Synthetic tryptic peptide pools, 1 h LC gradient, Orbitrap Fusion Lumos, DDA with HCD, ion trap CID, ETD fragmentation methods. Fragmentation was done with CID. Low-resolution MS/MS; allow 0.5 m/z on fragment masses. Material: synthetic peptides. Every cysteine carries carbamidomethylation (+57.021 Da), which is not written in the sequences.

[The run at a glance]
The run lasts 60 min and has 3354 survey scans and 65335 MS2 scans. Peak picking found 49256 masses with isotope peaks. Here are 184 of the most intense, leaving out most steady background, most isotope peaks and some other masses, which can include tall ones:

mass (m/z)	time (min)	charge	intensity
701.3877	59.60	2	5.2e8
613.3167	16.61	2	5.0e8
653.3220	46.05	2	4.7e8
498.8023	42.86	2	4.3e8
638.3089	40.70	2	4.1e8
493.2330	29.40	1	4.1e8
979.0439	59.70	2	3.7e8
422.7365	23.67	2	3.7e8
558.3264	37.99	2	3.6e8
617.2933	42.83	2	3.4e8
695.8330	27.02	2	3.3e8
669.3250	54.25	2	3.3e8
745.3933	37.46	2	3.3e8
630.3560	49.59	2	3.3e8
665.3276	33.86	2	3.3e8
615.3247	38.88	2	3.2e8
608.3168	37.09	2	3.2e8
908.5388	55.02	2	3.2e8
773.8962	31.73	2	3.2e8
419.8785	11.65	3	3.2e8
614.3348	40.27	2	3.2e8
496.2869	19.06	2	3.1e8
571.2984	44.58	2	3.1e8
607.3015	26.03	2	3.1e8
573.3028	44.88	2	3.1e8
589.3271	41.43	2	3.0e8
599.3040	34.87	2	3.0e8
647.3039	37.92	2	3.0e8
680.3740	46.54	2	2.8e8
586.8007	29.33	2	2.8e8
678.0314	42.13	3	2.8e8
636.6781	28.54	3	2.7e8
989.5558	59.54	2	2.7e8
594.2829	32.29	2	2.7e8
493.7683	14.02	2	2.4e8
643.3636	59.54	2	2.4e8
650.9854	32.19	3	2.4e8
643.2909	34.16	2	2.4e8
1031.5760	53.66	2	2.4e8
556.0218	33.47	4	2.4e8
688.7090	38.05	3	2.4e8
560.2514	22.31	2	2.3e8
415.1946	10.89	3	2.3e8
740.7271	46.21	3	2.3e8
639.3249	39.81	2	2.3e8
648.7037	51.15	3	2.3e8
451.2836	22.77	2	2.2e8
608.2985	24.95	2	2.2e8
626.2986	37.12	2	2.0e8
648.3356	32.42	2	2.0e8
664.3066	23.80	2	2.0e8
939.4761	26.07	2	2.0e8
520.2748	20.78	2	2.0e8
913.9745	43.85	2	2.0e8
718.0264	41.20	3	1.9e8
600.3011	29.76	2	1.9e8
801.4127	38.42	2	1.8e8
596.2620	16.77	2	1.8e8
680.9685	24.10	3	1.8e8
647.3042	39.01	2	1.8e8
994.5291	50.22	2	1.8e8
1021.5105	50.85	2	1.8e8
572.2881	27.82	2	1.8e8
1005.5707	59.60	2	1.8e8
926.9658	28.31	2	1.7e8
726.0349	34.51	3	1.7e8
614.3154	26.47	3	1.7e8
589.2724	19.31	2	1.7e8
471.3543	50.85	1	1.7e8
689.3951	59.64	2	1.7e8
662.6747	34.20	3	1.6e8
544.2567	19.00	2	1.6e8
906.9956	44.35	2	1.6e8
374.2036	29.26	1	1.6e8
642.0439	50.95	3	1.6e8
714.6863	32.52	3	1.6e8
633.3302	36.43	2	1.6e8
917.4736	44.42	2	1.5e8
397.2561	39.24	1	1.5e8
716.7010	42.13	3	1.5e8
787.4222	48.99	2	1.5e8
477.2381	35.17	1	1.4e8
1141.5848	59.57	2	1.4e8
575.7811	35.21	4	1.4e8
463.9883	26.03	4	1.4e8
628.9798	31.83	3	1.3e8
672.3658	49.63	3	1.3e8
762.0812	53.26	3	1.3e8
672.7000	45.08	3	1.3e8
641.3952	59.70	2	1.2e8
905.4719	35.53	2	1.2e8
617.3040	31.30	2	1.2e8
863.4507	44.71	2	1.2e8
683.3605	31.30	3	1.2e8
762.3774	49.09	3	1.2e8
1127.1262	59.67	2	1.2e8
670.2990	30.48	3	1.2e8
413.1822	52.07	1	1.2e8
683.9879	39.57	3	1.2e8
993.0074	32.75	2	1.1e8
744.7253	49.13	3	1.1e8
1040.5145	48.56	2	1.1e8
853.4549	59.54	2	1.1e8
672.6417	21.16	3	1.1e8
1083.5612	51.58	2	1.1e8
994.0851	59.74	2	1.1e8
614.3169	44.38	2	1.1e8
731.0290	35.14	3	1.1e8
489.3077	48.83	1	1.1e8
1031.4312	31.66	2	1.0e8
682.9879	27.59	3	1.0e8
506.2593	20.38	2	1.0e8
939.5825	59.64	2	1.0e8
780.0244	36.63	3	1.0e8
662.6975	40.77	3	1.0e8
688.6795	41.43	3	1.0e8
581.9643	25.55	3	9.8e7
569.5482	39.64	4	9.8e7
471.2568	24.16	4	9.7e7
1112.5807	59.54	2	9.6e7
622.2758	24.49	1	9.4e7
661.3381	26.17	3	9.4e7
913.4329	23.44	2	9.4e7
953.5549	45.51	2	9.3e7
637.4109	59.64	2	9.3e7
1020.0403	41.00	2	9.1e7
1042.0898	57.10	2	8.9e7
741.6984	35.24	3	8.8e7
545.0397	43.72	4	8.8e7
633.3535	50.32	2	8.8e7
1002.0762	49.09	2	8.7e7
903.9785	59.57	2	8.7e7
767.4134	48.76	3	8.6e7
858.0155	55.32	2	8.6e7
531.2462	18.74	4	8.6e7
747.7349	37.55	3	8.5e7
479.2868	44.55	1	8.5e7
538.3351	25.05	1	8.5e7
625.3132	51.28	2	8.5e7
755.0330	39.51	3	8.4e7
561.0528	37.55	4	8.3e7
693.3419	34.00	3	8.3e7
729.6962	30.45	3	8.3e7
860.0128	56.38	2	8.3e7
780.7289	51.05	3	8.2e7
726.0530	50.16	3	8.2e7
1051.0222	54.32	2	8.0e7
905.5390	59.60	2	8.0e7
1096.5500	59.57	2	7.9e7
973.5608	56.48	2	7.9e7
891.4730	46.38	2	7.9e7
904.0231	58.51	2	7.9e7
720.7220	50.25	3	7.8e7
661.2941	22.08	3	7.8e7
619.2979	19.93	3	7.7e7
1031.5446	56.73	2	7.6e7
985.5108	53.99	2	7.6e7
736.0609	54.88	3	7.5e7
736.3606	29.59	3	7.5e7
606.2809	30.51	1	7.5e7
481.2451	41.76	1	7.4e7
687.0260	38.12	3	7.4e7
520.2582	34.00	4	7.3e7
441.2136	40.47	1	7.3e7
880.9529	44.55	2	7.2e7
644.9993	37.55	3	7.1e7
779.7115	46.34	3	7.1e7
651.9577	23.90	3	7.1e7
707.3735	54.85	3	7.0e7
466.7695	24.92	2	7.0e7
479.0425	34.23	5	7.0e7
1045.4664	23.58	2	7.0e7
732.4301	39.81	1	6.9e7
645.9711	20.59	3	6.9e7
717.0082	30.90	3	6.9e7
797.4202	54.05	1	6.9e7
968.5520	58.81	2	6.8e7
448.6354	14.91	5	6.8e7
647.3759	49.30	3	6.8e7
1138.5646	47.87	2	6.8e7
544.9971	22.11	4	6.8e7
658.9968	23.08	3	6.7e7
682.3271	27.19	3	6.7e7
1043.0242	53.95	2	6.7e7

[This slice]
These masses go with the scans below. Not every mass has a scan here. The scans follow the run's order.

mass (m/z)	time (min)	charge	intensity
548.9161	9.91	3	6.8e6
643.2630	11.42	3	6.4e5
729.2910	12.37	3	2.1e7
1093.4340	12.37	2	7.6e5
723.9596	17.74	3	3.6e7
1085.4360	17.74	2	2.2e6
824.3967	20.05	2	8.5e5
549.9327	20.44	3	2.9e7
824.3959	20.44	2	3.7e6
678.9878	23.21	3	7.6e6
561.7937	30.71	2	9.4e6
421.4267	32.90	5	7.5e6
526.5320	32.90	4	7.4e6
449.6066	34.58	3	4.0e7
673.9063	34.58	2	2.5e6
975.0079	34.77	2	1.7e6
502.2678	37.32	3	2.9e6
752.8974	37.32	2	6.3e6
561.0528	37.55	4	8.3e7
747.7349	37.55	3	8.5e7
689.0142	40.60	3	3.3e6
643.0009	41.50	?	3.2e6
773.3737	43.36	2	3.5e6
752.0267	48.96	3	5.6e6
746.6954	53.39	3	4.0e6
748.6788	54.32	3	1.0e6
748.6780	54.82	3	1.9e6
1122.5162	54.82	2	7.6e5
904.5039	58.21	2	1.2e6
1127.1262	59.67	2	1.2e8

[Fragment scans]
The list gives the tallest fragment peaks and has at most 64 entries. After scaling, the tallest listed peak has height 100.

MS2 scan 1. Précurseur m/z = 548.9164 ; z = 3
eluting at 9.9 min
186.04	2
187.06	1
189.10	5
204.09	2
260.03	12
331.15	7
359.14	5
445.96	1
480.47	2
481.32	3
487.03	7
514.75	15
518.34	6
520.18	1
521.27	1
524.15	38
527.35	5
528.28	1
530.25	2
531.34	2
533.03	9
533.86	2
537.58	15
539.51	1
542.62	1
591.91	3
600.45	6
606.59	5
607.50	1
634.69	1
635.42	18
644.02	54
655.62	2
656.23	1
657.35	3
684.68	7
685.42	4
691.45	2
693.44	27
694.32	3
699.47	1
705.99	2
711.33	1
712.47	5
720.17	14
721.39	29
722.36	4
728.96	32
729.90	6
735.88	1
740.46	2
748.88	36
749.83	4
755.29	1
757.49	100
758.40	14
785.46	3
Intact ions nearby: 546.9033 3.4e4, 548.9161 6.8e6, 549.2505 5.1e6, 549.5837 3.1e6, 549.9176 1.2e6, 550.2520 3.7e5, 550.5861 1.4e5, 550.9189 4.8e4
Explained peaks: y10^2 = 600.45 | y11^2 = 644.02 | y12^2 = 693.44 | y13^2 = 728.96 | y14^2 = 757.49 | b2 = 189.10 | b3 = 260.03 | b4 = 359.14 | b12^2 = 657.35 | b13^2 = 721.39 | b14^2 = 785.46 | b14^3 = 524.15 | a4 = 331.15 | y13-H2O^2 or y13-NH3^2 = 720.17
Top candidate: MGAVSCRQGQHTQQG
P(correct): 99%
Close rivals: n/a

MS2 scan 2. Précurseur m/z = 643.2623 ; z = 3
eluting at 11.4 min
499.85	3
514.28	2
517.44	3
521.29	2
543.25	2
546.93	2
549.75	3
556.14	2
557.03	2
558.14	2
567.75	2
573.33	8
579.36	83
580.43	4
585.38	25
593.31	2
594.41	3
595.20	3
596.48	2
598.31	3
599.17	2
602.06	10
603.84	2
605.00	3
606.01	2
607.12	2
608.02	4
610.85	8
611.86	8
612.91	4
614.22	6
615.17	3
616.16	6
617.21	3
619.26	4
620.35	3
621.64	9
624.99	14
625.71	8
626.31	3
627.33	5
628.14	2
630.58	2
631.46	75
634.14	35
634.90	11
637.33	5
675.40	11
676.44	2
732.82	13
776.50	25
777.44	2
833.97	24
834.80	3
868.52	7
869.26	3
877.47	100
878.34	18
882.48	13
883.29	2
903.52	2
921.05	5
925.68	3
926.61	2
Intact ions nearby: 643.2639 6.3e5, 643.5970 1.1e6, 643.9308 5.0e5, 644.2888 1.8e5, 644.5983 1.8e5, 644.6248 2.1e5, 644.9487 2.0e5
Explained peaks: y10^2 = 602.06 | y11^2 = 675.40 | y12^2 = 732.82 | y13^2 = 776.50 | y14^2 = 833.97 | y15^2 = 877.47 | y15^3 = 585.38 | b6 = 579.36 | b16-H2O^2 = 882.48 | b6 isotope = 580.43
Top candidate: SSSDSDM(ox)GFHESQQNQK
P(correct): 99%
Close rivals: n/a

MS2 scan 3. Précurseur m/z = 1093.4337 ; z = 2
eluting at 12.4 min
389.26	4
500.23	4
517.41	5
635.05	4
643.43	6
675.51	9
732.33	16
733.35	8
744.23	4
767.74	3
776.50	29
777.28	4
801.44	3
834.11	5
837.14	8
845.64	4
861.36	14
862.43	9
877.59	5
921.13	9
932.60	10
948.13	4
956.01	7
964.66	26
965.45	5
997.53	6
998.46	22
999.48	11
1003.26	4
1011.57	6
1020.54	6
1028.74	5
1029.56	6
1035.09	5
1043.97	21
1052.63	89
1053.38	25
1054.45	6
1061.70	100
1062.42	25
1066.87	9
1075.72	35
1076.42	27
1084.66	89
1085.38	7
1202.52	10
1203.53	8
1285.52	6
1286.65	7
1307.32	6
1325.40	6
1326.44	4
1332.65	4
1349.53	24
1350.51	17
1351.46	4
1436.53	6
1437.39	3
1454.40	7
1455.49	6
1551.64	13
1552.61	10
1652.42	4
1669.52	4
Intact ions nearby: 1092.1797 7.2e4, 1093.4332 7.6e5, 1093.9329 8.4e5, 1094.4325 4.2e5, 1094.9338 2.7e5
Against scan 2, this peptide measures about 258.09 Da heavier. The peaks in common include scan 2's y11^2 and y13^2. Moved by the same mass: that scan's b6 to 837.14 (b8 here).
Explained peaks: y3 = 389.26 | y4 = 517.41 | y6 = 732.33 | y7 = 861.36 | y8 = 998.46 | y10 = 1202.52 | y11 = 1349.53 | y11^2 = 675.51 | y13 = 1551.64 | y13^2 = 776.50 | y16^2 = 921.13 | y17^2 = 964.66 | b6 = 635.05 | b8 = 837.14 | b12 = 1325.40 | b13 = 1454.40 | b15 = 1669.52 | y4-NH3 = 500.23 | b12-H2O = 1307.32 | b13-H2O = 1436.53 | p-H2O^2 = 1084.66 | y6 isotope = 733.35 | y7 isotope = 862.43 | y8 isotope = 999.48 | y10 isotope = 1203.53 | b12 isotope = 1326.44 | y11 isotope = 1350.51 | b13-H2O isotope = 1437.39 | b13 isotope = 1455.49 | y13 isotope = 1552.61
Top candidate: EESSSDSDM(ox)GFHESQQNQK
P(correct): 99%
Close rivals: n/a

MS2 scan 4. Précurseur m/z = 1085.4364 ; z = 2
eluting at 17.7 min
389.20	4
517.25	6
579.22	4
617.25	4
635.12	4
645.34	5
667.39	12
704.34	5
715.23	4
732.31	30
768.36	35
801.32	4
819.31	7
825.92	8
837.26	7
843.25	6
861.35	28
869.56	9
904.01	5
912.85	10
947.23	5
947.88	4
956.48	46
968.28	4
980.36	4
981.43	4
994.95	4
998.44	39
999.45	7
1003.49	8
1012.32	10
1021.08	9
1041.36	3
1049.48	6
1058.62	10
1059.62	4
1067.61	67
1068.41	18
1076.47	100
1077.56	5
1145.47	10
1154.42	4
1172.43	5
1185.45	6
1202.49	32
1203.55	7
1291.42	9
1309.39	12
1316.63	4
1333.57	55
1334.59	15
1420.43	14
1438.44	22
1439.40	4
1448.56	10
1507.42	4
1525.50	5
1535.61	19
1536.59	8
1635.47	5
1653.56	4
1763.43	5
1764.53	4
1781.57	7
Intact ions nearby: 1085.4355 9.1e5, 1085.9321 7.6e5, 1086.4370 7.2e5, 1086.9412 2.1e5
Relative to scan 3, this peptide measures about 15.99 Da lighter. The peaks in common include scan 3's b6, b8, y3, y4, y6, y7, y8 and y10. Shifted by that mass, divided by the ion's charge: scan 3's b12 to 1309.39, b13 to 1438.44, b15 to 1653.56, y11 to 1333.57, y11^2 to 667.39.
Explained peaks: y3 = 389.20 | y4 = 517.25 | y5 = 645.34 | y6 = 732.31 | y7 = 861.35 | y8 = 998.44 | y9 = 1145.47 | y10 = 1202.49 | y11 = 1333.57 | y11^2 = 667.39 | y12 = 1448.56 | y13 = 1535.61 | y13^2 = 768.36 | y14^2 = 825.92 | y15^2 = 869.56 | y16^2 = 912.85 | y17^2 = 956.48 | y18^2 = 1021.08 | b6 = 635.12 | b8 = 837.26 | b9 = 968.28 | b11 = 1172.43 | b12 = 1309.39 | b13 = 1438.44 | b14 = 1525.50 | b15 = 1653.56 | b16 = 1781.57 | y6-NH3 = 715.23 | y7-H2O = 843.25 | y8-H2O = 980.36 | y8-NH3 = 981.43 | y10-NH3 = 1185.45 | y11-NH3 = 1316.63 | b6-H2O = 617.25 | b8-H2O = 819.31 | b11-H2O = 1154.42 | b12-H2O = 1291.42 | b13-H2O = 1420.43 | b14-H2O = 1507.42 | b15-H2O = 1635.47 | b18-H2O^2 = 1003.49 | p-H2O^2 = 1076.47 | y8 isotope = 999.45 | y10 isotope = 1203.55 | y11 isotope = 1334.59 | b13 isotope = 1439.40 | y13 isotope = 1536.59
Top candidate: EESSSDSDMGFHESQQNQK
P(correct): 99%
Close rivals: n/a

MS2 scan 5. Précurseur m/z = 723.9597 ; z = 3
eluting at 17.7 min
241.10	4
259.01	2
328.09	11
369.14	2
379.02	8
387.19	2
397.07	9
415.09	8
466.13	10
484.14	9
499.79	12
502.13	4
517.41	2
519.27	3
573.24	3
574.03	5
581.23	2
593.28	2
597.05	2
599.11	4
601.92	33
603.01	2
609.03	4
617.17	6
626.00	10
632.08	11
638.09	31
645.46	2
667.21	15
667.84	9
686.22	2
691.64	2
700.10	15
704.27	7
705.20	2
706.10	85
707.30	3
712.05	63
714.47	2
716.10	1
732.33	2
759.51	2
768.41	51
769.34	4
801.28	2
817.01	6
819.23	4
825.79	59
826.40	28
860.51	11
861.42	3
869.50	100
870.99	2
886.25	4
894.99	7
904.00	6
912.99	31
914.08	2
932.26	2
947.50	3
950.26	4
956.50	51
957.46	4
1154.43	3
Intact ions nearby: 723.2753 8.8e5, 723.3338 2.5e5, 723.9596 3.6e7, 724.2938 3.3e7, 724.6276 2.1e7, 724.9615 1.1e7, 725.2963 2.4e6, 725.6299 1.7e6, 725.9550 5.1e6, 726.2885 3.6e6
Same neutral mass as scan 4, at another charge and at about the same time. Shared peaks include that scan's y4, y6, y11^2, y13^2, y14^2, y15^2, y16^2 and y17^2.
Explained peaks: y4 = 517.41 | y6 = 732.33 | y8^2 = 499.79 | y9^2 = 573.24 | y10^2 = 601.92 | y11^2 = 667.21 | y13^2 = 768.41 | y14^2 = 825.79 | y15^2 = 869.50 | y16^2 = 912.99 | y17^2 = 956.50 | y17^3 = 638.09 | b2 = 259.01 | y15-H2O^2 = 860.51 | y17-H2O^3 = 632.08 | b2-H2O = 241.10 | b3-H2O = 328.09 | b4-H2O = 415.09 | b5-H2O = 502.13 | b6-H2O = 617.17 | b7-H2O = 704.27 | b8-H2O = 819.23 | b9-H2O = 950.26 | b11-H2O = 1154.43 | b7-H2O isotope = 705.20
Top candidate: EESSSDSDMGFHESQQNQK
P(correct): 99%
Close rivals: n/a

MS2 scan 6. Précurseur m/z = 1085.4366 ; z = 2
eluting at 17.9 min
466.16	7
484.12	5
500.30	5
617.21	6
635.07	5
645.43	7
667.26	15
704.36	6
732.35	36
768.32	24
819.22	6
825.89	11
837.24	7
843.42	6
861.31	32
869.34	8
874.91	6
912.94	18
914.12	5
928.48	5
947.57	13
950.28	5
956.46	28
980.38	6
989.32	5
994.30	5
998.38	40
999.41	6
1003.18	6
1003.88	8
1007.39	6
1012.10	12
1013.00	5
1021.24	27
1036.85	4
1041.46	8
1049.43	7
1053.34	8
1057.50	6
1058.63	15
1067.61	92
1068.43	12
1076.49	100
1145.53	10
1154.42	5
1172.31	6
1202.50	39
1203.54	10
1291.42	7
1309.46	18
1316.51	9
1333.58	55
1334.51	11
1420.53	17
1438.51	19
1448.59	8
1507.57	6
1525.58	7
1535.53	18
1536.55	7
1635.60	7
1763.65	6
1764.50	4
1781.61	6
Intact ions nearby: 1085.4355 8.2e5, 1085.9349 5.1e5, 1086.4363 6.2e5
The same precursor as scan 4 and at about the same time. Shared peaks include scan 4's y12, y13, y13^2, y14^2, y15^2, y16^2, y17^2 and y18^2.
Explained peaks: y5 = 645.43 | y6 = 732.35 | y7 = 861.31 | y8 = 998.38 | y9 = 1145.53 | y10 = 1202.50 | y11 = 1333.58 | y11^2 = 667.26 | y12 = 1448.59 | y13 = 1535.53 | y13^2 = 768.32 | y14^2 = 825.89 | y15^2 = 869.34 | y16^2 = 912.94 | y17^2 = 956.46 | y18^2 = 1021.24 | b6 = 635.07 | b8 = 837.24 | b11 = 1172.31 | b12 = 1309.46 | b13 = 1438.51 | b14 = 1525.58 | b16 = 1781.61 | y4-NH3 = 500.30 | y7-H2O = 843.42 | y8-H2O = 980.38 | y11-NH3 = 1316.51 | y17-H2O^2 = 947.57 | y18-H2O^2 = 1012.10 | b6-H2O = 617.21 | b7-H2O = 704.36 | b8-H2O = 819.22 | b9-H2O = 950.28 | b10-H2O = 1007.39 | b11-H2O = 1154.42 | b12-H2O = 1291.42 | b13-H2O = 1420.53 | b14-H2O = 1507.57 | b15-H2O = 1635.60 | b16-H2O = 1763.65 | p-H2O^2 = 1076.49 | y8 isotope = 999.41 | y10 isotope = 1203.54 | y11 isotope = 1334.51 | y13 isotope = 1536.55 | b16-H2O isotope = 1764.50
Top candidate: EESSSDSDMGFHESQQNQK
P(correct): 99%
Close rivals: n/a

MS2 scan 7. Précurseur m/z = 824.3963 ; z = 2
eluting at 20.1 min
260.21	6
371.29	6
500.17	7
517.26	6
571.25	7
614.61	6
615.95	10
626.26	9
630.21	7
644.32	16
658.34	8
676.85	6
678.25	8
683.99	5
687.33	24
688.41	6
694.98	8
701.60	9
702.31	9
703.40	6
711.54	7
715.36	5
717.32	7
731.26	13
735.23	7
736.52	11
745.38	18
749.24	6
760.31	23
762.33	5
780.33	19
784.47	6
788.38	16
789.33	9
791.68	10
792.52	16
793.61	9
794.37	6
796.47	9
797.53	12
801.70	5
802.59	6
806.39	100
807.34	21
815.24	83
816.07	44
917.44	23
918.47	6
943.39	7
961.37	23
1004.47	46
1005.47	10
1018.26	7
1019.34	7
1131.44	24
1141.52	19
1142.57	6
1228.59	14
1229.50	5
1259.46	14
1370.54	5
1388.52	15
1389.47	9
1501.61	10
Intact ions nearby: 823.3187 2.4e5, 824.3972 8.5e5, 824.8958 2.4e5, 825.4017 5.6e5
Explained peaks: y2 = 260.21 | y4 = 517.26 | y6 = 687.33 | y8 = 917.44 | y9 = 1004.47 | y11 = 1228.59 | y12^2 = 658.34 | y13^2 = 702.31 | y14^2 = 745.38 | b7 = 644.32 | b8 = 731.26 | b10 = 961.37 | b11 = 1018.26 | b12 = 1131.44 | b13 = 1259.46 | b14 = 1388.52 | b15 = 1501.61 | y3-H2O = 371.29 | y4-NH3 = 500.17 | y14-H2O^2 = 736.52 | b7-H2O = 626.26 | b10-H2O = 943.39 | b14-H2O = 1370.54 | p-H2O^2 = 815.24 | y6 isotope = 688.41 | y8 isotope = 918.47 | y9 isotope = 1005.47 | y11 isotope = 1229.50 | b14 isotope = 1389.47
Top candidate: ASSSSHSSTEGLQELK
P(correct): 80%
Close rivals: ASSSSSHSTEGLQELK 15%

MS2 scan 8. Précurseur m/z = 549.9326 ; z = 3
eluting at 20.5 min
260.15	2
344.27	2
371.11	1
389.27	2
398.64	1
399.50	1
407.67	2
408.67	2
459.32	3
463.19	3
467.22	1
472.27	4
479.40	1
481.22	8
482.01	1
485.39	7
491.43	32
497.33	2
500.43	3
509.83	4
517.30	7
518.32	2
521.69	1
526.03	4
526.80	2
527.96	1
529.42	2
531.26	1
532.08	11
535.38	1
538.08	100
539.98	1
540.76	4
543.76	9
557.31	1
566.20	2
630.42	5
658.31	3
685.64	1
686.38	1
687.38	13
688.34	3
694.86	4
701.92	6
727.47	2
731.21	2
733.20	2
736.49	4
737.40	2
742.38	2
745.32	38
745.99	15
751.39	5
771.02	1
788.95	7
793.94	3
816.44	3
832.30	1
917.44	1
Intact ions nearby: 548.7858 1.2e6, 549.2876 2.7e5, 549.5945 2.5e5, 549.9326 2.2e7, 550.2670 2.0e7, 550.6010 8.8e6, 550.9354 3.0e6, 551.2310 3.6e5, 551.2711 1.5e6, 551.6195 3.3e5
Explained peaks: y3 = 389.27 | y4 = 517.30 | y6 = 687.38 | y7 = 816.44 | y8^2 = 459.32 | y12^2 = 658.31 | y13^2 = 701.92 | y14^2 = 745.32 | y15^2 = 788.95 | b8 = 731.21 | b10^2 = 481.22 | b11^2 = 509.83 | b12^2 = 566.20 | b14^2 = 694.86 | b15^2 = 751.39 | y14-H2O^3 = 491.43 | y4 isotope = 518.32 | y6 isotope = 688.34
Top candidate: ASSSSHSSTEGLQELK
P(correct): 99%
Close rivals: n/a

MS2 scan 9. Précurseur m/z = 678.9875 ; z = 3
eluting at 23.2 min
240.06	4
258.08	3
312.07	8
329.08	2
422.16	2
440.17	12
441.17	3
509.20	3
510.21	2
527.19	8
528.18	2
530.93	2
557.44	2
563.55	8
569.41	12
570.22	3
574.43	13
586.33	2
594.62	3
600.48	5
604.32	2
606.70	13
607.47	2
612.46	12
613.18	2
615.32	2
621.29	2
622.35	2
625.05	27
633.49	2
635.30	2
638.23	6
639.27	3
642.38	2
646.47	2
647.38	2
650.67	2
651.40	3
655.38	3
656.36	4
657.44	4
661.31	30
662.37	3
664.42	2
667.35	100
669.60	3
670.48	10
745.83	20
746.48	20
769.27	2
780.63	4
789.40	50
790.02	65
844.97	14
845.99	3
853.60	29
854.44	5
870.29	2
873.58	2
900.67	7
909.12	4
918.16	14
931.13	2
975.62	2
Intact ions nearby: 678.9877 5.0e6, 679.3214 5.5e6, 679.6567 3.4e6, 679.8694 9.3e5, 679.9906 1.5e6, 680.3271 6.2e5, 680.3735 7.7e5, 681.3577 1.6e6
Explained peaks: nothing assigned
Top candidate: unknown

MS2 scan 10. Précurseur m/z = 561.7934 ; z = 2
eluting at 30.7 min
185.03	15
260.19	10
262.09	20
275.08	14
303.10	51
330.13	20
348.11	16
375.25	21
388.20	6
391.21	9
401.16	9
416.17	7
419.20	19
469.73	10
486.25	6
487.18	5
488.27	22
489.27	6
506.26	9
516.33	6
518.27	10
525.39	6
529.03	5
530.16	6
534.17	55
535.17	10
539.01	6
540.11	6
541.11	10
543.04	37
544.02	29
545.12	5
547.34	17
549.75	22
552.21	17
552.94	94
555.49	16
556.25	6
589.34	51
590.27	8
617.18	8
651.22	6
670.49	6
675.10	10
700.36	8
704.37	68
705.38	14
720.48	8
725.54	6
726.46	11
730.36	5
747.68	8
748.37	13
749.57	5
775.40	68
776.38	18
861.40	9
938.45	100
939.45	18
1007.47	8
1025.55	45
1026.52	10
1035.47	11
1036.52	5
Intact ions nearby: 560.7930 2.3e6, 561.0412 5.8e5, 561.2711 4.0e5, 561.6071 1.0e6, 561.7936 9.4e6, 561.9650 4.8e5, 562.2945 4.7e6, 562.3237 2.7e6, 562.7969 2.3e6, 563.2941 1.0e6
Explained peaks: y2 = 262.09 | y3 = 375.25 | y4 = 488.27 | y5 = 589.34 | y6 = 704.37 | y7 = 775.40 | y7^2 = 388.20 | y8 = 938.45 | y8^2 = 469.73 | y9 = 1025.55 | b2 = 185.03 | b3 = 348.11 | b4 = 419.20 | b5 = 534.17 | b7 = 748.37 | b8 = 861.40 | y9-H2O = 1007.47 | b3-H2O = 330.13 | b4-H2O = 401.16 | b6-H2O = 617.18 | b7-H2O = 730.36 | a4 = 391.21 | p-H2O^2 = 552.94 | y4 isotope = 489.27 | b5 isotope = 535.17 | y5 isotope = 590.27 | y6 isotope = 705.38 | y7 isotope = 776.38 | y8 isotope = 939.45 | y9 isotope = 1026.52
Top candidate: PSYADTLISR
P(correct): 99%
Close rivals: n/a

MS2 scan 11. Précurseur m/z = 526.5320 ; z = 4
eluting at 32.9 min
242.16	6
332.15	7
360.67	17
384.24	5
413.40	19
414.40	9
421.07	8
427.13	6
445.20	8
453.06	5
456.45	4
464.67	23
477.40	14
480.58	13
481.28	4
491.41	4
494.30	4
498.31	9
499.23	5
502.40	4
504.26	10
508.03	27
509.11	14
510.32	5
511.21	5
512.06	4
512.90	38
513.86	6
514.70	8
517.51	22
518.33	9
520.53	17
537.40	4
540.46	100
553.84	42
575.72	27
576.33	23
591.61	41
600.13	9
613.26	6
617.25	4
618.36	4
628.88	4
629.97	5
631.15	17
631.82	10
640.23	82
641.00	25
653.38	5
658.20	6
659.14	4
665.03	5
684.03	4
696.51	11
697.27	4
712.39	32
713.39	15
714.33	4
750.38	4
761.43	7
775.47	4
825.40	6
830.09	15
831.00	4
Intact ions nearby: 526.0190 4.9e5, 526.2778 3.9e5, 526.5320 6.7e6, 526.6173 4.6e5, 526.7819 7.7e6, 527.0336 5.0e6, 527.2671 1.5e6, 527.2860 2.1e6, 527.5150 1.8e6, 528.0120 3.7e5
Explained peaks: y9^2 = 540.46 | y9^3 = 360.67 | y10^2 = 575.72 | y11^2 = 640.23 | y12^2 = 696.51 | y12^3 = 464.67 | y15^2 = 830.09 | y15^3 = 553.84 | y16^3 = 591.61 | b3 = 332.15 | b4 = 445.20 | b6 = 613.26 | b7 = 712.39 | b8 = 825.40 | b9^2 = 477.40 | b10^2 = 512.90 | b7 isotope = 713.39
Top candidate: ALM(ox)LPAVLQAPGNHQHPHR
P(correct): 90%
Close rivals: n/a

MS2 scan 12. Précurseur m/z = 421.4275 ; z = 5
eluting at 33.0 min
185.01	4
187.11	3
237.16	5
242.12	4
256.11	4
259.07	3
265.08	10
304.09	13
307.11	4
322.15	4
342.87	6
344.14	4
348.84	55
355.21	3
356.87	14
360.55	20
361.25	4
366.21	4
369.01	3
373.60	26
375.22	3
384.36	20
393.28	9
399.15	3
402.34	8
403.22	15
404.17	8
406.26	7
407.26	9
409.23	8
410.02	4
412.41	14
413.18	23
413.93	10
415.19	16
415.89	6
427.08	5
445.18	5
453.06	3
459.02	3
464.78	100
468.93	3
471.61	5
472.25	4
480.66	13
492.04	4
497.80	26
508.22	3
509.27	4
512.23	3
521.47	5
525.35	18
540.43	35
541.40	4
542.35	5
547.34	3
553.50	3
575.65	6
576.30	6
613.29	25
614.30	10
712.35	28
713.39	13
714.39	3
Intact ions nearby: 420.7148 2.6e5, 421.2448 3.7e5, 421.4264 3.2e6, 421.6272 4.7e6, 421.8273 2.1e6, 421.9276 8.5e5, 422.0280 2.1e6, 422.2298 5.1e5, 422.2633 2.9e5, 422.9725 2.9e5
Same neutral mass as scan 11, in a different charge state and at about the same time. Recurring here: scan 11's b4, b6, b7, y9^2 and y12^3.
Explained peaks: y3 = 409.23 | y9^2 = 540.43 | y10^3 = 384.36 | y12^3 = 464.78 | y13^3 = 497.80 | b2 = 185.01 | b4 = 445.18 | b5 = 542.35 | b6 = 613.29 | b7 = 712.35 | a3 = 304.09 | b6 isotope = 614.30 | b7 isotope = 713.39
Top candidate: ALM(ox)LPAVLQAPGNHQHPHR
P(correct): 99%
Close rivals: n/a

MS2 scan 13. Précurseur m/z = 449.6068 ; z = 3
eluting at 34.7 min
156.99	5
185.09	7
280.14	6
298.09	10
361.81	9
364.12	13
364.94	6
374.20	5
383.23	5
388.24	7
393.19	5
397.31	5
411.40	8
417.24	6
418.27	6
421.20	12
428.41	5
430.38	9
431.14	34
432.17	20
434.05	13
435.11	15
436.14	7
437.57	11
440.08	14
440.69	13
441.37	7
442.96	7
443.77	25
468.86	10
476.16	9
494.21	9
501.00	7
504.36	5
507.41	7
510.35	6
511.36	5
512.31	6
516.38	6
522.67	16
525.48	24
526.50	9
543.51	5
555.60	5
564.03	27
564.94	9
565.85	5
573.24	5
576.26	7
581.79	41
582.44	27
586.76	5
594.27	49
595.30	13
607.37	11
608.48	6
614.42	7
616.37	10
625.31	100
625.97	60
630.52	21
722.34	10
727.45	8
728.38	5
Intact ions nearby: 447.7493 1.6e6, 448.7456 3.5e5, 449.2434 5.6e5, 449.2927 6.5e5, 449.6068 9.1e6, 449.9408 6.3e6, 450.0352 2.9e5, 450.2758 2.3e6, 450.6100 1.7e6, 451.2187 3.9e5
Explained peaks: y3 = 374.20 | y4 = 431.14 | y5 = 594.27 | y6 = 722.34 | y6^2 = 361.81 | y8^2 = 468.86 | y9^2 = 525.48 | y10^2 = 581.79 | b2 = 185.09 | b3 = 298.09 | b5 = 512.31 | y5-H2O = 576.26 | b3-H2O = 280.14 | b4-H2O = 393.19 | b5-H2O = 494.21 | a2 = 156.99 | b6 or y11^2 = 625.31 | p-H2O^3 = 443.77 | y5 isotope = 595.30
Top candidate: PSIITLKYGNLK
P(correct): 99%
Close rivals: n/a

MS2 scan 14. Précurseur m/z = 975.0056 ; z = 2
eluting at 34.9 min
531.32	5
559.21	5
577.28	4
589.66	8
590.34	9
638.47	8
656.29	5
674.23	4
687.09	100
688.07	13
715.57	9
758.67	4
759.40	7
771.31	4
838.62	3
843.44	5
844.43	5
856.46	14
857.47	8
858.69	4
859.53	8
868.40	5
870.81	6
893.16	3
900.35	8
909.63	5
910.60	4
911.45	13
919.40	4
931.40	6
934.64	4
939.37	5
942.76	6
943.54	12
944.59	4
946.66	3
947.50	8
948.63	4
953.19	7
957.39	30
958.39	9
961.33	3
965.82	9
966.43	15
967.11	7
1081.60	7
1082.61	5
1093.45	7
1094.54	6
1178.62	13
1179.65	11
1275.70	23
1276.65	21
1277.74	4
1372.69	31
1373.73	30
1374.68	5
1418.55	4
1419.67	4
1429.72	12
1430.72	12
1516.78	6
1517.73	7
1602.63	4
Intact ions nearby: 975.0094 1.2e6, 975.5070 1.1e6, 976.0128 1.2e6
Explained peaks: y5 = 531.32 | y7 = 759.40 | y8 = 856.46 | y10 = 1081.60 | y11 = 1178.62 | y11^2 = 590.34 | y12 = 1275.70 | y12^2 = 638.47 | y13 = 1372.69 | y13^2 = 687.09 | y14 = 1429.72 | y14^2 = 715.57 | y15 = 1516.78 | y18^2 = 909.63 | b6 = 577.28 | b7 = 674.23 | b8 = 771.31 | b9 = 868.40 | b11 = 1093.45 | b14 = 1418.55 | b16 = 1602.63 | b6-H2O = 559.21 | b7-H2O = 656.29 | b10-H2O = 947.50 | p-H2O^2 = 965.82 | y8 isotope = 857.47 | b10-H2O isotope = 948.63 | y10 isotope = 1082.61 | b11 isotope = 1094.54 | y11 isotope = 1179.65 | y12 isotope = 1276.65 | y13 isotope = 1373.73 | b14 isotope = 1419.67 | y14 isotope = 1430.72 | y15 isotope = 1517.73
Top candidate: MTAESGPPPPQPEVLATVK
P(correct): 99%
Close rivals: n/a

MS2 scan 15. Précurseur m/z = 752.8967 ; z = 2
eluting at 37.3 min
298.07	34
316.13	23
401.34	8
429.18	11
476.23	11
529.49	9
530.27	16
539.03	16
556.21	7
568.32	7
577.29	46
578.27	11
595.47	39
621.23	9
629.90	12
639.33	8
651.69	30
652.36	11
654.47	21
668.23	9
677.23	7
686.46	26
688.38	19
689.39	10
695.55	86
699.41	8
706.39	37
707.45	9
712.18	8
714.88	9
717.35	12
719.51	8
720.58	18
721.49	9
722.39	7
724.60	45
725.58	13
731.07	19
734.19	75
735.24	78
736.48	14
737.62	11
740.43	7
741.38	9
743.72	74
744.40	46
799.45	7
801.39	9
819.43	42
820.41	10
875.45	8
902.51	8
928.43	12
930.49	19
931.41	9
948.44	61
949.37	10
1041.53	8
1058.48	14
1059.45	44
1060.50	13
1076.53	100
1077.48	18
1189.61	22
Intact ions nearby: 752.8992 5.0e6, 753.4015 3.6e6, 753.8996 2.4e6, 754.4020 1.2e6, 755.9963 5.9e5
Explained peaks: y4 = 476.23 | y5 = 577.29 | y6 = 706.39 | y7 = 819.43 | y8 = 948.44 | y9 = 1076.53 | y9^2 = 539.03 | y10 = 1189.61 | y10^2 = 595.47 | y12^2 = 695.55 | b3 = 316.13 | b4 = 429.18 | b7 = 799.45 | b8 = 928.43 | y6-H2O = 688.38 | y7-H2O = 801.39 | y8-H2O = 930.49 | y9-H2O = 1058.48 | b3-H2O = 298.07 | b6-H2O = 668.23 | p-H2O^2 = 743.72 | y5 isotope = 578.27 | y6-H2O isotope = 689.39 | y6 isotope = 707.45 | y7 isotope = 820.41 | y8 isotope = 949.37 | y9 isotope = 1077.48
Top candidate: DSLIQELETSNKK
P(correct): 99%
Close rivals: n/a

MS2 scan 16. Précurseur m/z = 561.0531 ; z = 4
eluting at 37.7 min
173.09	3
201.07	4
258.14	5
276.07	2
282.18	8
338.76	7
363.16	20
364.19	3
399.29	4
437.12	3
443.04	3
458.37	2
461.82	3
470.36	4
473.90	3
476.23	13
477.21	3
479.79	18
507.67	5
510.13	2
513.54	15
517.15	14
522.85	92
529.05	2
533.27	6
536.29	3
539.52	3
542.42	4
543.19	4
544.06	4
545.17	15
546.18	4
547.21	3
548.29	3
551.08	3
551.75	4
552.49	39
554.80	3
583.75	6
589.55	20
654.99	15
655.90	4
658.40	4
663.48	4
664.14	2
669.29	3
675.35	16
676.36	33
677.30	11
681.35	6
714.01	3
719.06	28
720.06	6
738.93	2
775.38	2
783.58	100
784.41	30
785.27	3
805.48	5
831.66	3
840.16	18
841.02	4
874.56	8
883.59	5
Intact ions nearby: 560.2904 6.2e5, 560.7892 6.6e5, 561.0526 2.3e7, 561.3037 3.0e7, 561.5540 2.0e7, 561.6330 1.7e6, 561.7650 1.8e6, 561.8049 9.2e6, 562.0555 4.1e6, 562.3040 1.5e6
Explained peaks: y2 = 276.07 | y3 = 363.16 | y4 = 476.23 | y6 = 676.36 | y7 = 805.48 | b2 = 201.07 | b11^2 = 654.99 | b12^2 = 719.06 | b12^3 = 479.79 | b13^2 = 783.58 | b13^3 = 522.85 | b14^2 = 840.16 | b15^3 = 589.55 | y2-H2O = 258.14 | y5-H2O = 545.17 | y6-H2O = 658.40 | y17-H2O^3 or y17-NH3^3 = 675.35 | y3 isotope = 364.19 | y4 isotope = 477.21 | y5-H2O isotope = 546.18 | y6 isotope = 677.30
Top candidate: AELNKQIVHFQQELSLSEK
P(correct): 99%
Close rivals: n/a

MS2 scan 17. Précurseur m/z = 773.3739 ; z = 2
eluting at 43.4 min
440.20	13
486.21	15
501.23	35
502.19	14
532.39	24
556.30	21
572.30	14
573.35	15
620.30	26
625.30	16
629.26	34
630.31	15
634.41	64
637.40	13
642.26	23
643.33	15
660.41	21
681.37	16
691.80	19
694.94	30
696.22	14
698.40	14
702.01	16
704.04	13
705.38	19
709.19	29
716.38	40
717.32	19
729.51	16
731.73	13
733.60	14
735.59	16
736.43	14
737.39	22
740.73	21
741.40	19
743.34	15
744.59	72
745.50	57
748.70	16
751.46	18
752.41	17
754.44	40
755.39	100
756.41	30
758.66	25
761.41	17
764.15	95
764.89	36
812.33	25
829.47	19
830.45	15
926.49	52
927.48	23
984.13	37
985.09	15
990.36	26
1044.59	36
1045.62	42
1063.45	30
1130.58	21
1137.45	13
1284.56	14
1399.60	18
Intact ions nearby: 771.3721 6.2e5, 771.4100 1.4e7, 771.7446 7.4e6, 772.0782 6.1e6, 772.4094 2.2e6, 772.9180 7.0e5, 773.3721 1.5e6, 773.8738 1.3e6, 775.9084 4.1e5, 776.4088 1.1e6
Explained peaks: y4 = 556.30 | y8 = 926.49 | y9 = 1063.45 | y9^2 = 532.39 | y11^2 = 634.41 | y12^2 = 691.80 | b5 = 620.30 | b9 = 990.36 | b10 = 1137.45 | b11 = 1284.56 | b12 = 1399.60 | y8 isotope = 927.48
Top candidate: YDGFHGSIIFFDK
P(correct): 99%
Close rivals: n/a

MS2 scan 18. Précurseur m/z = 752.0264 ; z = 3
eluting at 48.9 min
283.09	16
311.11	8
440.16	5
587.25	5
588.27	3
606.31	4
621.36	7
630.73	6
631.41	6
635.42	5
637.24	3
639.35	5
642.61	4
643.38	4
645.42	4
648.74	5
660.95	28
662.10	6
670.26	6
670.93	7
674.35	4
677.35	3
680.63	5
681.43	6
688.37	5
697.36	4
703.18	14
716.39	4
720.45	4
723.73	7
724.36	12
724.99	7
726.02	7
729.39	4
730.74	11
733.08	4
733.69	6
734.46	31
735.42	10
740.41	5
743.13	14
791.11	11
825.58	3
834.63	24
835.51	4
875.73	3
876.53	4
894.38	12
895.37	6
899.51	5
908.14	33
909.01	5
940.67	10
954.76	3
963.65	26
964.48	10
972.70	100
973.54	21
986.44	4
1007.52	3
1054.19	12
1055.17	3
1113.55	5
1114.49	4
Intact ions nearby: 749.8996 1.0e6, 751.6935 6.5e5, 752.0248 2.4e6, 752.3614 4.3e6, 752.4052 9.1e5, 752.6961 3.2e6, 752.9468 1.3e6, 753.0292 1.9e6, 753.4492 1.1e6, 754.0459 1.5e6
Explained peaks: y7 = 894.38 | y8 = 1007.52 | y12^2 = 734.46 | y13^2 = 791.11 | y14^2 = 834.63 | y15^2 = 908.14 | y16^2 = 972.70 | y17^2 = 1054.19 | y17^3 = 703.18 | b2 = 311.11 | b3 = 440.16 | b4 = 587.25 | b5 = 674.35 | b8 = 986.44 | y6-H2O = 729.39 | y7-H2O = 876.53 | y16-H2O^2 = 963.65 | a2 = 283.09 | y7 isotope = 895.37
Top candidate: FYEM(ox)SLQAFNIFSQHTFK
P(correct): 99%
Close rivals: n/a

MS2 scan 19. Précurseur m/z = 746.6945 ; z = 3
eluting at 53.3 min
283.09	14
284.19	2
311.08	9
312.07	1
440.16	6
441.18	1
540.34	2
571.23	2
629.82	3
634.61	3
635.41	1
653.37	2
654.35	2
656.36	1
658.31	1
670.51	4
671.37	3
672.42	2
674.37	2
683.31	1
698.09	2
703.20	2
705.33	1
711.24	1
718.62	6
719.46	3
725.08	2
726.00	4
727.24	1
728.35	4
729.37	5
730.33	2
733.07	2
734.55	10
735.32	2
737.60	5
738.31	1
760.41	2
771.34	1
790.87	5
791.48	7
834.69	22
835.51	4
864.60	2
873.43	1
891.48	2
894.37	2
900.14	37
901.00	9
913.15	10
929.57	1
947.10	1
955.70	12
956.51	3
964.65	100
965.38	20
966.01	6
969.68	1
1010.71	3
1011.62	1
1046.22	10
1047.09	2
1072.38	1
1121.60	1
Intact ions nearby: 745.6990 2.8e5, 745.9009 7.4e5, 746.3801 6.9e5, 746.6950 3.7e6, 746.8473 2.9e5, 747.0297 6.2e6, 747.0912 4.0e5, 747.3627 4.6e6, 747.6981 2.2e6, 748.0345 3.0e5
Relative to scan 18, this peptide measures about 16.00 Da lighter. Recurring here: that scan's b2, b3, y12^2, y13^2 and y14^2. Shifted by that mass, divided by the ion's charge: that scan's b4 to 571.23, y15^2 to 900.14, y16^2 to 964.65, y17^2 to 1046.22.
Explained peaks: y11^2 = 670.51 | y12^2 = 734.55 | y13^2 = 790.87 | y14^2 = 834.69 | y15^2 = 900.14 | y16^2 = 964.65 | y17^2 = 1046.22 | b2 = 311.08 | b3 = 440.16 | b4 = 571.23 | y6-H2O = 729.37 | y16-H2O^2 = 955.70 | a2 = 283.09 | b3 isotope = 441.18 | y6-H2O isotope = 730.33
Top candidate: FYEMSLQAFNIFSQHTFK
P(correct): 99%
Close rivals: n/a

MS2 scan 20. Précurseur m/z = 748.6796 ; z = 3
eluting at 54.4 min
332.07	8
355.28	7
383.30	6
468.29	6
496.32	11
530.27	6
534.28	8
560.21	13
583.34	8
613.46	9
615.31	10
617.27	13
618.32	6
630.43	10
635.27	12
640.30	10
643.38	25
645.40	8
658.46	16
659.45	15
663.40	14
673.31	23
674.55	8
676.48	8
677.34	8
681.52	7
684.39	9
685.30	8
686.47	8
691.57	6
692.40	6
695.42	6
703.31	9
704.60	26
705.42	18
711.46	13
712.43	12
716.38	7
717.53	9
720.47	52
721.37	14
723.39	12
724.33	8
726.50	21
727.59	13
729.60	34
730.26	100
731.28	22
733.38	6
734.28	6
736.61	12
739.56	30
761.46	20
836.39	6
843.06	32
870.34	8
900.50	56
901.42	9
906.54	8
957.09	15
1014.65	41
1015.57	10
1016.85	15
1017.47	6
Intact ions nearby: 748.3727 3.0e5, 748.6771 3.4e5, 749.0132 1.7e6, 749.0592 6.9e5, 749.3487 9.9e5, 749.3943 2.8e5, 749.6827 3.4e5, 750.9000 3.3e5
Explained peaks: y11^2 = 640.30 | y13^2 = 761.46 | y14^2 = 843.06 | y15^2 = 900.50 | y16^2 = 957.09 | y17^2 = 1014.65 | b3 = 332.07 | b5 = 560.21 | b6 = 723.39 | b7 = 836.39 | b10^2 = 630.43 | b12-H2O^2 = 739.56
Top candidate: DTDLDYLEM(ox)FVHVAEVM(ox)GK
P(correct): 80%
Close rivals: DTDLDYLEM(ox)FVH(ox)VAEVMGK 5%

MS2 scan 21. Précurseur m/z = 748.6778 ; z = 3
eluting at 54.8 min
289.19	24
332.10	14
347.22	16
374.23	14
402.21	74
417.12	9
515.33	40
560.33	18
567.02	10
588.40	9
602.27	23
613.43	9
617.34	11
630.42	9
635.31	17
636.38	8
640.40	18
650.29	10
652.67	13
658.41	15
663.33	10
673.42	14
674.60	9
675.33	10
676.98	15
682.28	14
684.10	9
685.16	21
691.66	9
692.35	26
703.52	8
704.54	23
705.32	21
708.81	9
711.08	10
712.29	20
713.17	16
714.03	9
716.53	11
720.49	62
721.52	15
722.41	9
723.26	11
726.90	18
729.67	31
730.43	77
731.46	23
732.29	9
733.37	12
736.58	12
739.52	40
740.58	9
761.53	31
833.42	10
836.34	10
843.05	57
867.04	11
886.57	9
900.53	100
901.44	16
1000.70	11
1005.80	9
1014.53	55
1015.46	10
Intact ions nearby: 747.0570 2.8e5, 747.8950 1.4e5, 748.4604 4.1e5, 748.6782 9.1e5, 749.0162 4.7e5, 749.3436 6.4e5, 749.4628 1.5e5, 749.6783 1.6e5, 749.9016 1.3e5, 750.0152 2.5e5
Explained peaks: y6 = 650.29 | y8 = 886.57 | y10^2 = 567.02 | y11^2 = 640.40 | y13^2 = 761.53 | y14^2 = 843.05 | y15^2 = 900.53 | y17^2 = 1014.53 | b3 = 332.10 | b5 = 560.33 | b6 = 723.26 | b7 = 836.34 | b10^2 = 630.42 | b14^2 = 833.42 | b12-H2O^2 = 739.52
Top candidate: DTDLDYLEM(ox)FVHVAEVM(ox)GK
P(correct): 99%
Close rivals: n/a

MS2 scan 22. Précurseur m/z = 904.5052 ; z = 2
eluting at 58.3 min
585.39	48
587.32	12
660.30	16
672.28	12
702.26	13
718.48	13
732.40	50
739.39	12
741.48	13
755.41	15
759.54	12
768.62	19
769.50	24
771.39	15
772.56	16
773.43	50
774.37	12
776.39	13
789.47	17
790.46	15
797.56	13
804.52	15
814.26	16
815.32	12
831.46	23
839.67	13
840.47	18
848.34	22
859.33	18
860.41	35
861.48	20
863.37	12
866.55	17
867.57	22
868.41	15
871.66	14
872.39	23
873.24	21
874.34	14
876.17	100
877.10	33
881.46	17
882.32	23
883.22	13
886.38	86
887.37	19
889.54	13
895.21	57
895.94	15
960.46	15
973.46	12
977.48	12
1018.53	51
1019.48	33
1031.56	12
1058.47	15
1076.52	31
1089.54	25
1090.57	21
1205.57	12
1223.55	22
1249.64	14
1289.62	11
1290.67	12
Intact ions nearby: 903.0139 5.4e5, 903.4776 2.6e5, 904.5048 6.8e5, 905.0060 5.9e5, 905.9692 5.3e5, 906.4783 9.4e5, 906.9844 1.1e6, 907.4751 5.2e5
Explained peaks: y5 = 585.39 | y6 = 732.40 | y7 = 831.46 | y8 = 960.46 | y9 = 1031.56 | y11 = 1249.64 | b9 = 848.34 | b10 = 977.48 | b11 = 1076.52 | b12 = 1223.55 | b11-H2O = 1058.47 | b12-H2O = 1205.57 | p-H2O^2 = 895.21
Top candidate: SALSSLFAAEVFPTVIR
P(correct): 99%
Close rivals: n/a

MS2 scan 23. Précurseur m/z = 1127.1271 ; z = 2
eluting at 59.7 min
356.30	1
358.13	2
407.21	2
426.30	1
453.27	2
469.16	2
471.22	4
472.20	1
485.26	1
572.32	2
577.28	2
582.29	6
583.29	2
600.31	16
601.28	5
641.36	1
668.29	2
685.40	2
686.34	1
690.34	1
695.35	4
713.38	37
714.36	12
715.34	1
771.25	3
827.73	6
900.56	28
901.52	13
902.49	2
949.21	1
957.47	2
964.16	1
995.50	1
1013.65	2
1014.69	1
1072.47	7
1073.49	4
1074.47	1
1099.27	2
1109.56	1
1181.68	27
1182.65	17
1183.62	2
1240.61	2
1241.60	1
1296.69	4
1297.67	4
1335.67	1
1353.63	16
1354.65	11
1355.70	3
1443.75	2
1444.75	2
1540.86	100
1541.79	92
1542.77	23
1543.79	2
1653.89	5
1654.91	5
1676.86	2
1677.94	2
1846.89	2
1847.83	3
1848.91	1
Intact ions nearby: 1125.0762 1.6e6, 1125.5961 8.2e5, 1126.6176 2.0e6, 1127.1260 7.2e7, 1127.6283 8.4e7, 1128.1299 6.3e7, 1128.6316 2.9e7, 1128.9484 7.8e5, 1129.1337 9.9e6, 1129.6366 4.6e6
Explained peaks: y3 = 407.21 | y5 = 577.28 | y6 = 690.34 | y8 = 900.56 | y9 = 1013.65 | y11 = 1181.68 | y12 = 1296.69 | y14 = 1540.86 | y15 = 1653.89 | y15^2 = 827.73 | b3 = 358.13 | b4 = 471.22 | b5 = 600.31 | b6 = 713.38 | b8 = 957.47 | b9 = 1072.47 | b11 = 1240.61 | b12 = 1353.63 | b15 = 1676.86 | b17 = 1846.89 | b5-H2O = 582.29 | b6-H2O = 695.35 | b12-H2O = 1335.67 | a6 = 685.40 | b4 isotope = 472.20 | b5-H2O isotope = 583.29 | b5 isotope = 601.28 | b6 isotope = 714.36 | y8 isotope = 901.52 | y9 isotope = 1014.69 | b9 isotope = 1073.49 | y11 isotope = 1182.65 | b11 isotope = 1241.60 | y12 isotope = 1297.67 | b12 isotope = 1354.65 | y14 isotope = 1541.79 | y15 isotope = 1654.91 | b15 isotope = 1677.94 | b17 isotope = 1847.83
Top candidate: DLELEIPFDPAIPLLGIYPK
P(correct): 99%
Close rivals: n/a

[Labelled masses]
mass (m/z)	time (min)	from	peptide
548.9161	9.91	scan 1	MGAVSCRQGQHTQQG
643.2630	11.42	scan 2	SSSDSDM(ox)GFHESQQNQK
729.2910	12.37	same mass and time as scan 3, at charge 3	EESSSDSDM(ox)GFHESQQNQK
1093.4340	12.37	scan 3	EESSSDSDM(ox)GFHESQQNQK
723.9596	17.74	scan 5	EESSSDSDMGFHESQQNQK
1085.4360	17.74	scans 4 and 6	EESSSDSDMGFHESQQNQK
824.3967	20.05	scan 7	ASSSSHSSTEGLQELK (uncertain)
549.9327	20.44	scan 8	ASSSSHSSTEGLQELK
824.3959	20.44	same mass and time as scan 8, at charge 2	ASSSSHSSTEGLQELK
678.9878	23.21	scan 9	unassigned
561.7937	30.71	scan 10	PSYADTLISR
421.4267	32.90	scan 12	ALM(ox)LPAVLQAPGNHQHPHR
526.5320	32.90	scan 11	ALM(ox)LPAVLQAPGNHQHPHR
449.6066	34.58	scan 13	PSIITLKYGNLK
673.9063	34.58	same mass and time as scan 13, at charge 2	PSIITLKYGNLK
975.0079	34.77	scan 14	MTAESGPPPPQPEVLATVK
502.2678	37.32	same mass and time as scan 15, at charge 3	DSLIQELETSNKK
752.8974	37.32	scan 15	DSLIQELETSNKK
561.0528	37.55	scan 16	AELNKQIVHFQQELSLSEK
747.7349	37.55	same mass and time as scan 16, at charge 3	AELNKQIVHFQQELSLSEK
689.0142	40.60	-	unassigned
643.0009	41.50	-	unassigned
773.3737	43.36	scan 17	YDGFHGSIIFFDK
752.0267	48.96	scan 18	FYEM(ox)SLQAFNIFSQHTFK
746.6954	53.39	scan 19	FYEMSLQAFNIFSQHTFK
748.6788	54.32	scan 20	DTDLDYLEM(ox)FVHVAEVM(ox)GK (site uncertain)
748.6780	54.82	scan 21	DTDLDYLEM(ox)FVHVAEVM(ox)GK
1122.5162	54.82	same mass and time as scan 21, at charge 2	DTDLDYLEM(ox)FVHVAEVM(ox)GK
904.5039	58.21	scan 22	SALSSLFAAEVFPTVIR
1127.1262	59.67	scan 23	DLELEIPFDPAIPLLGIYPK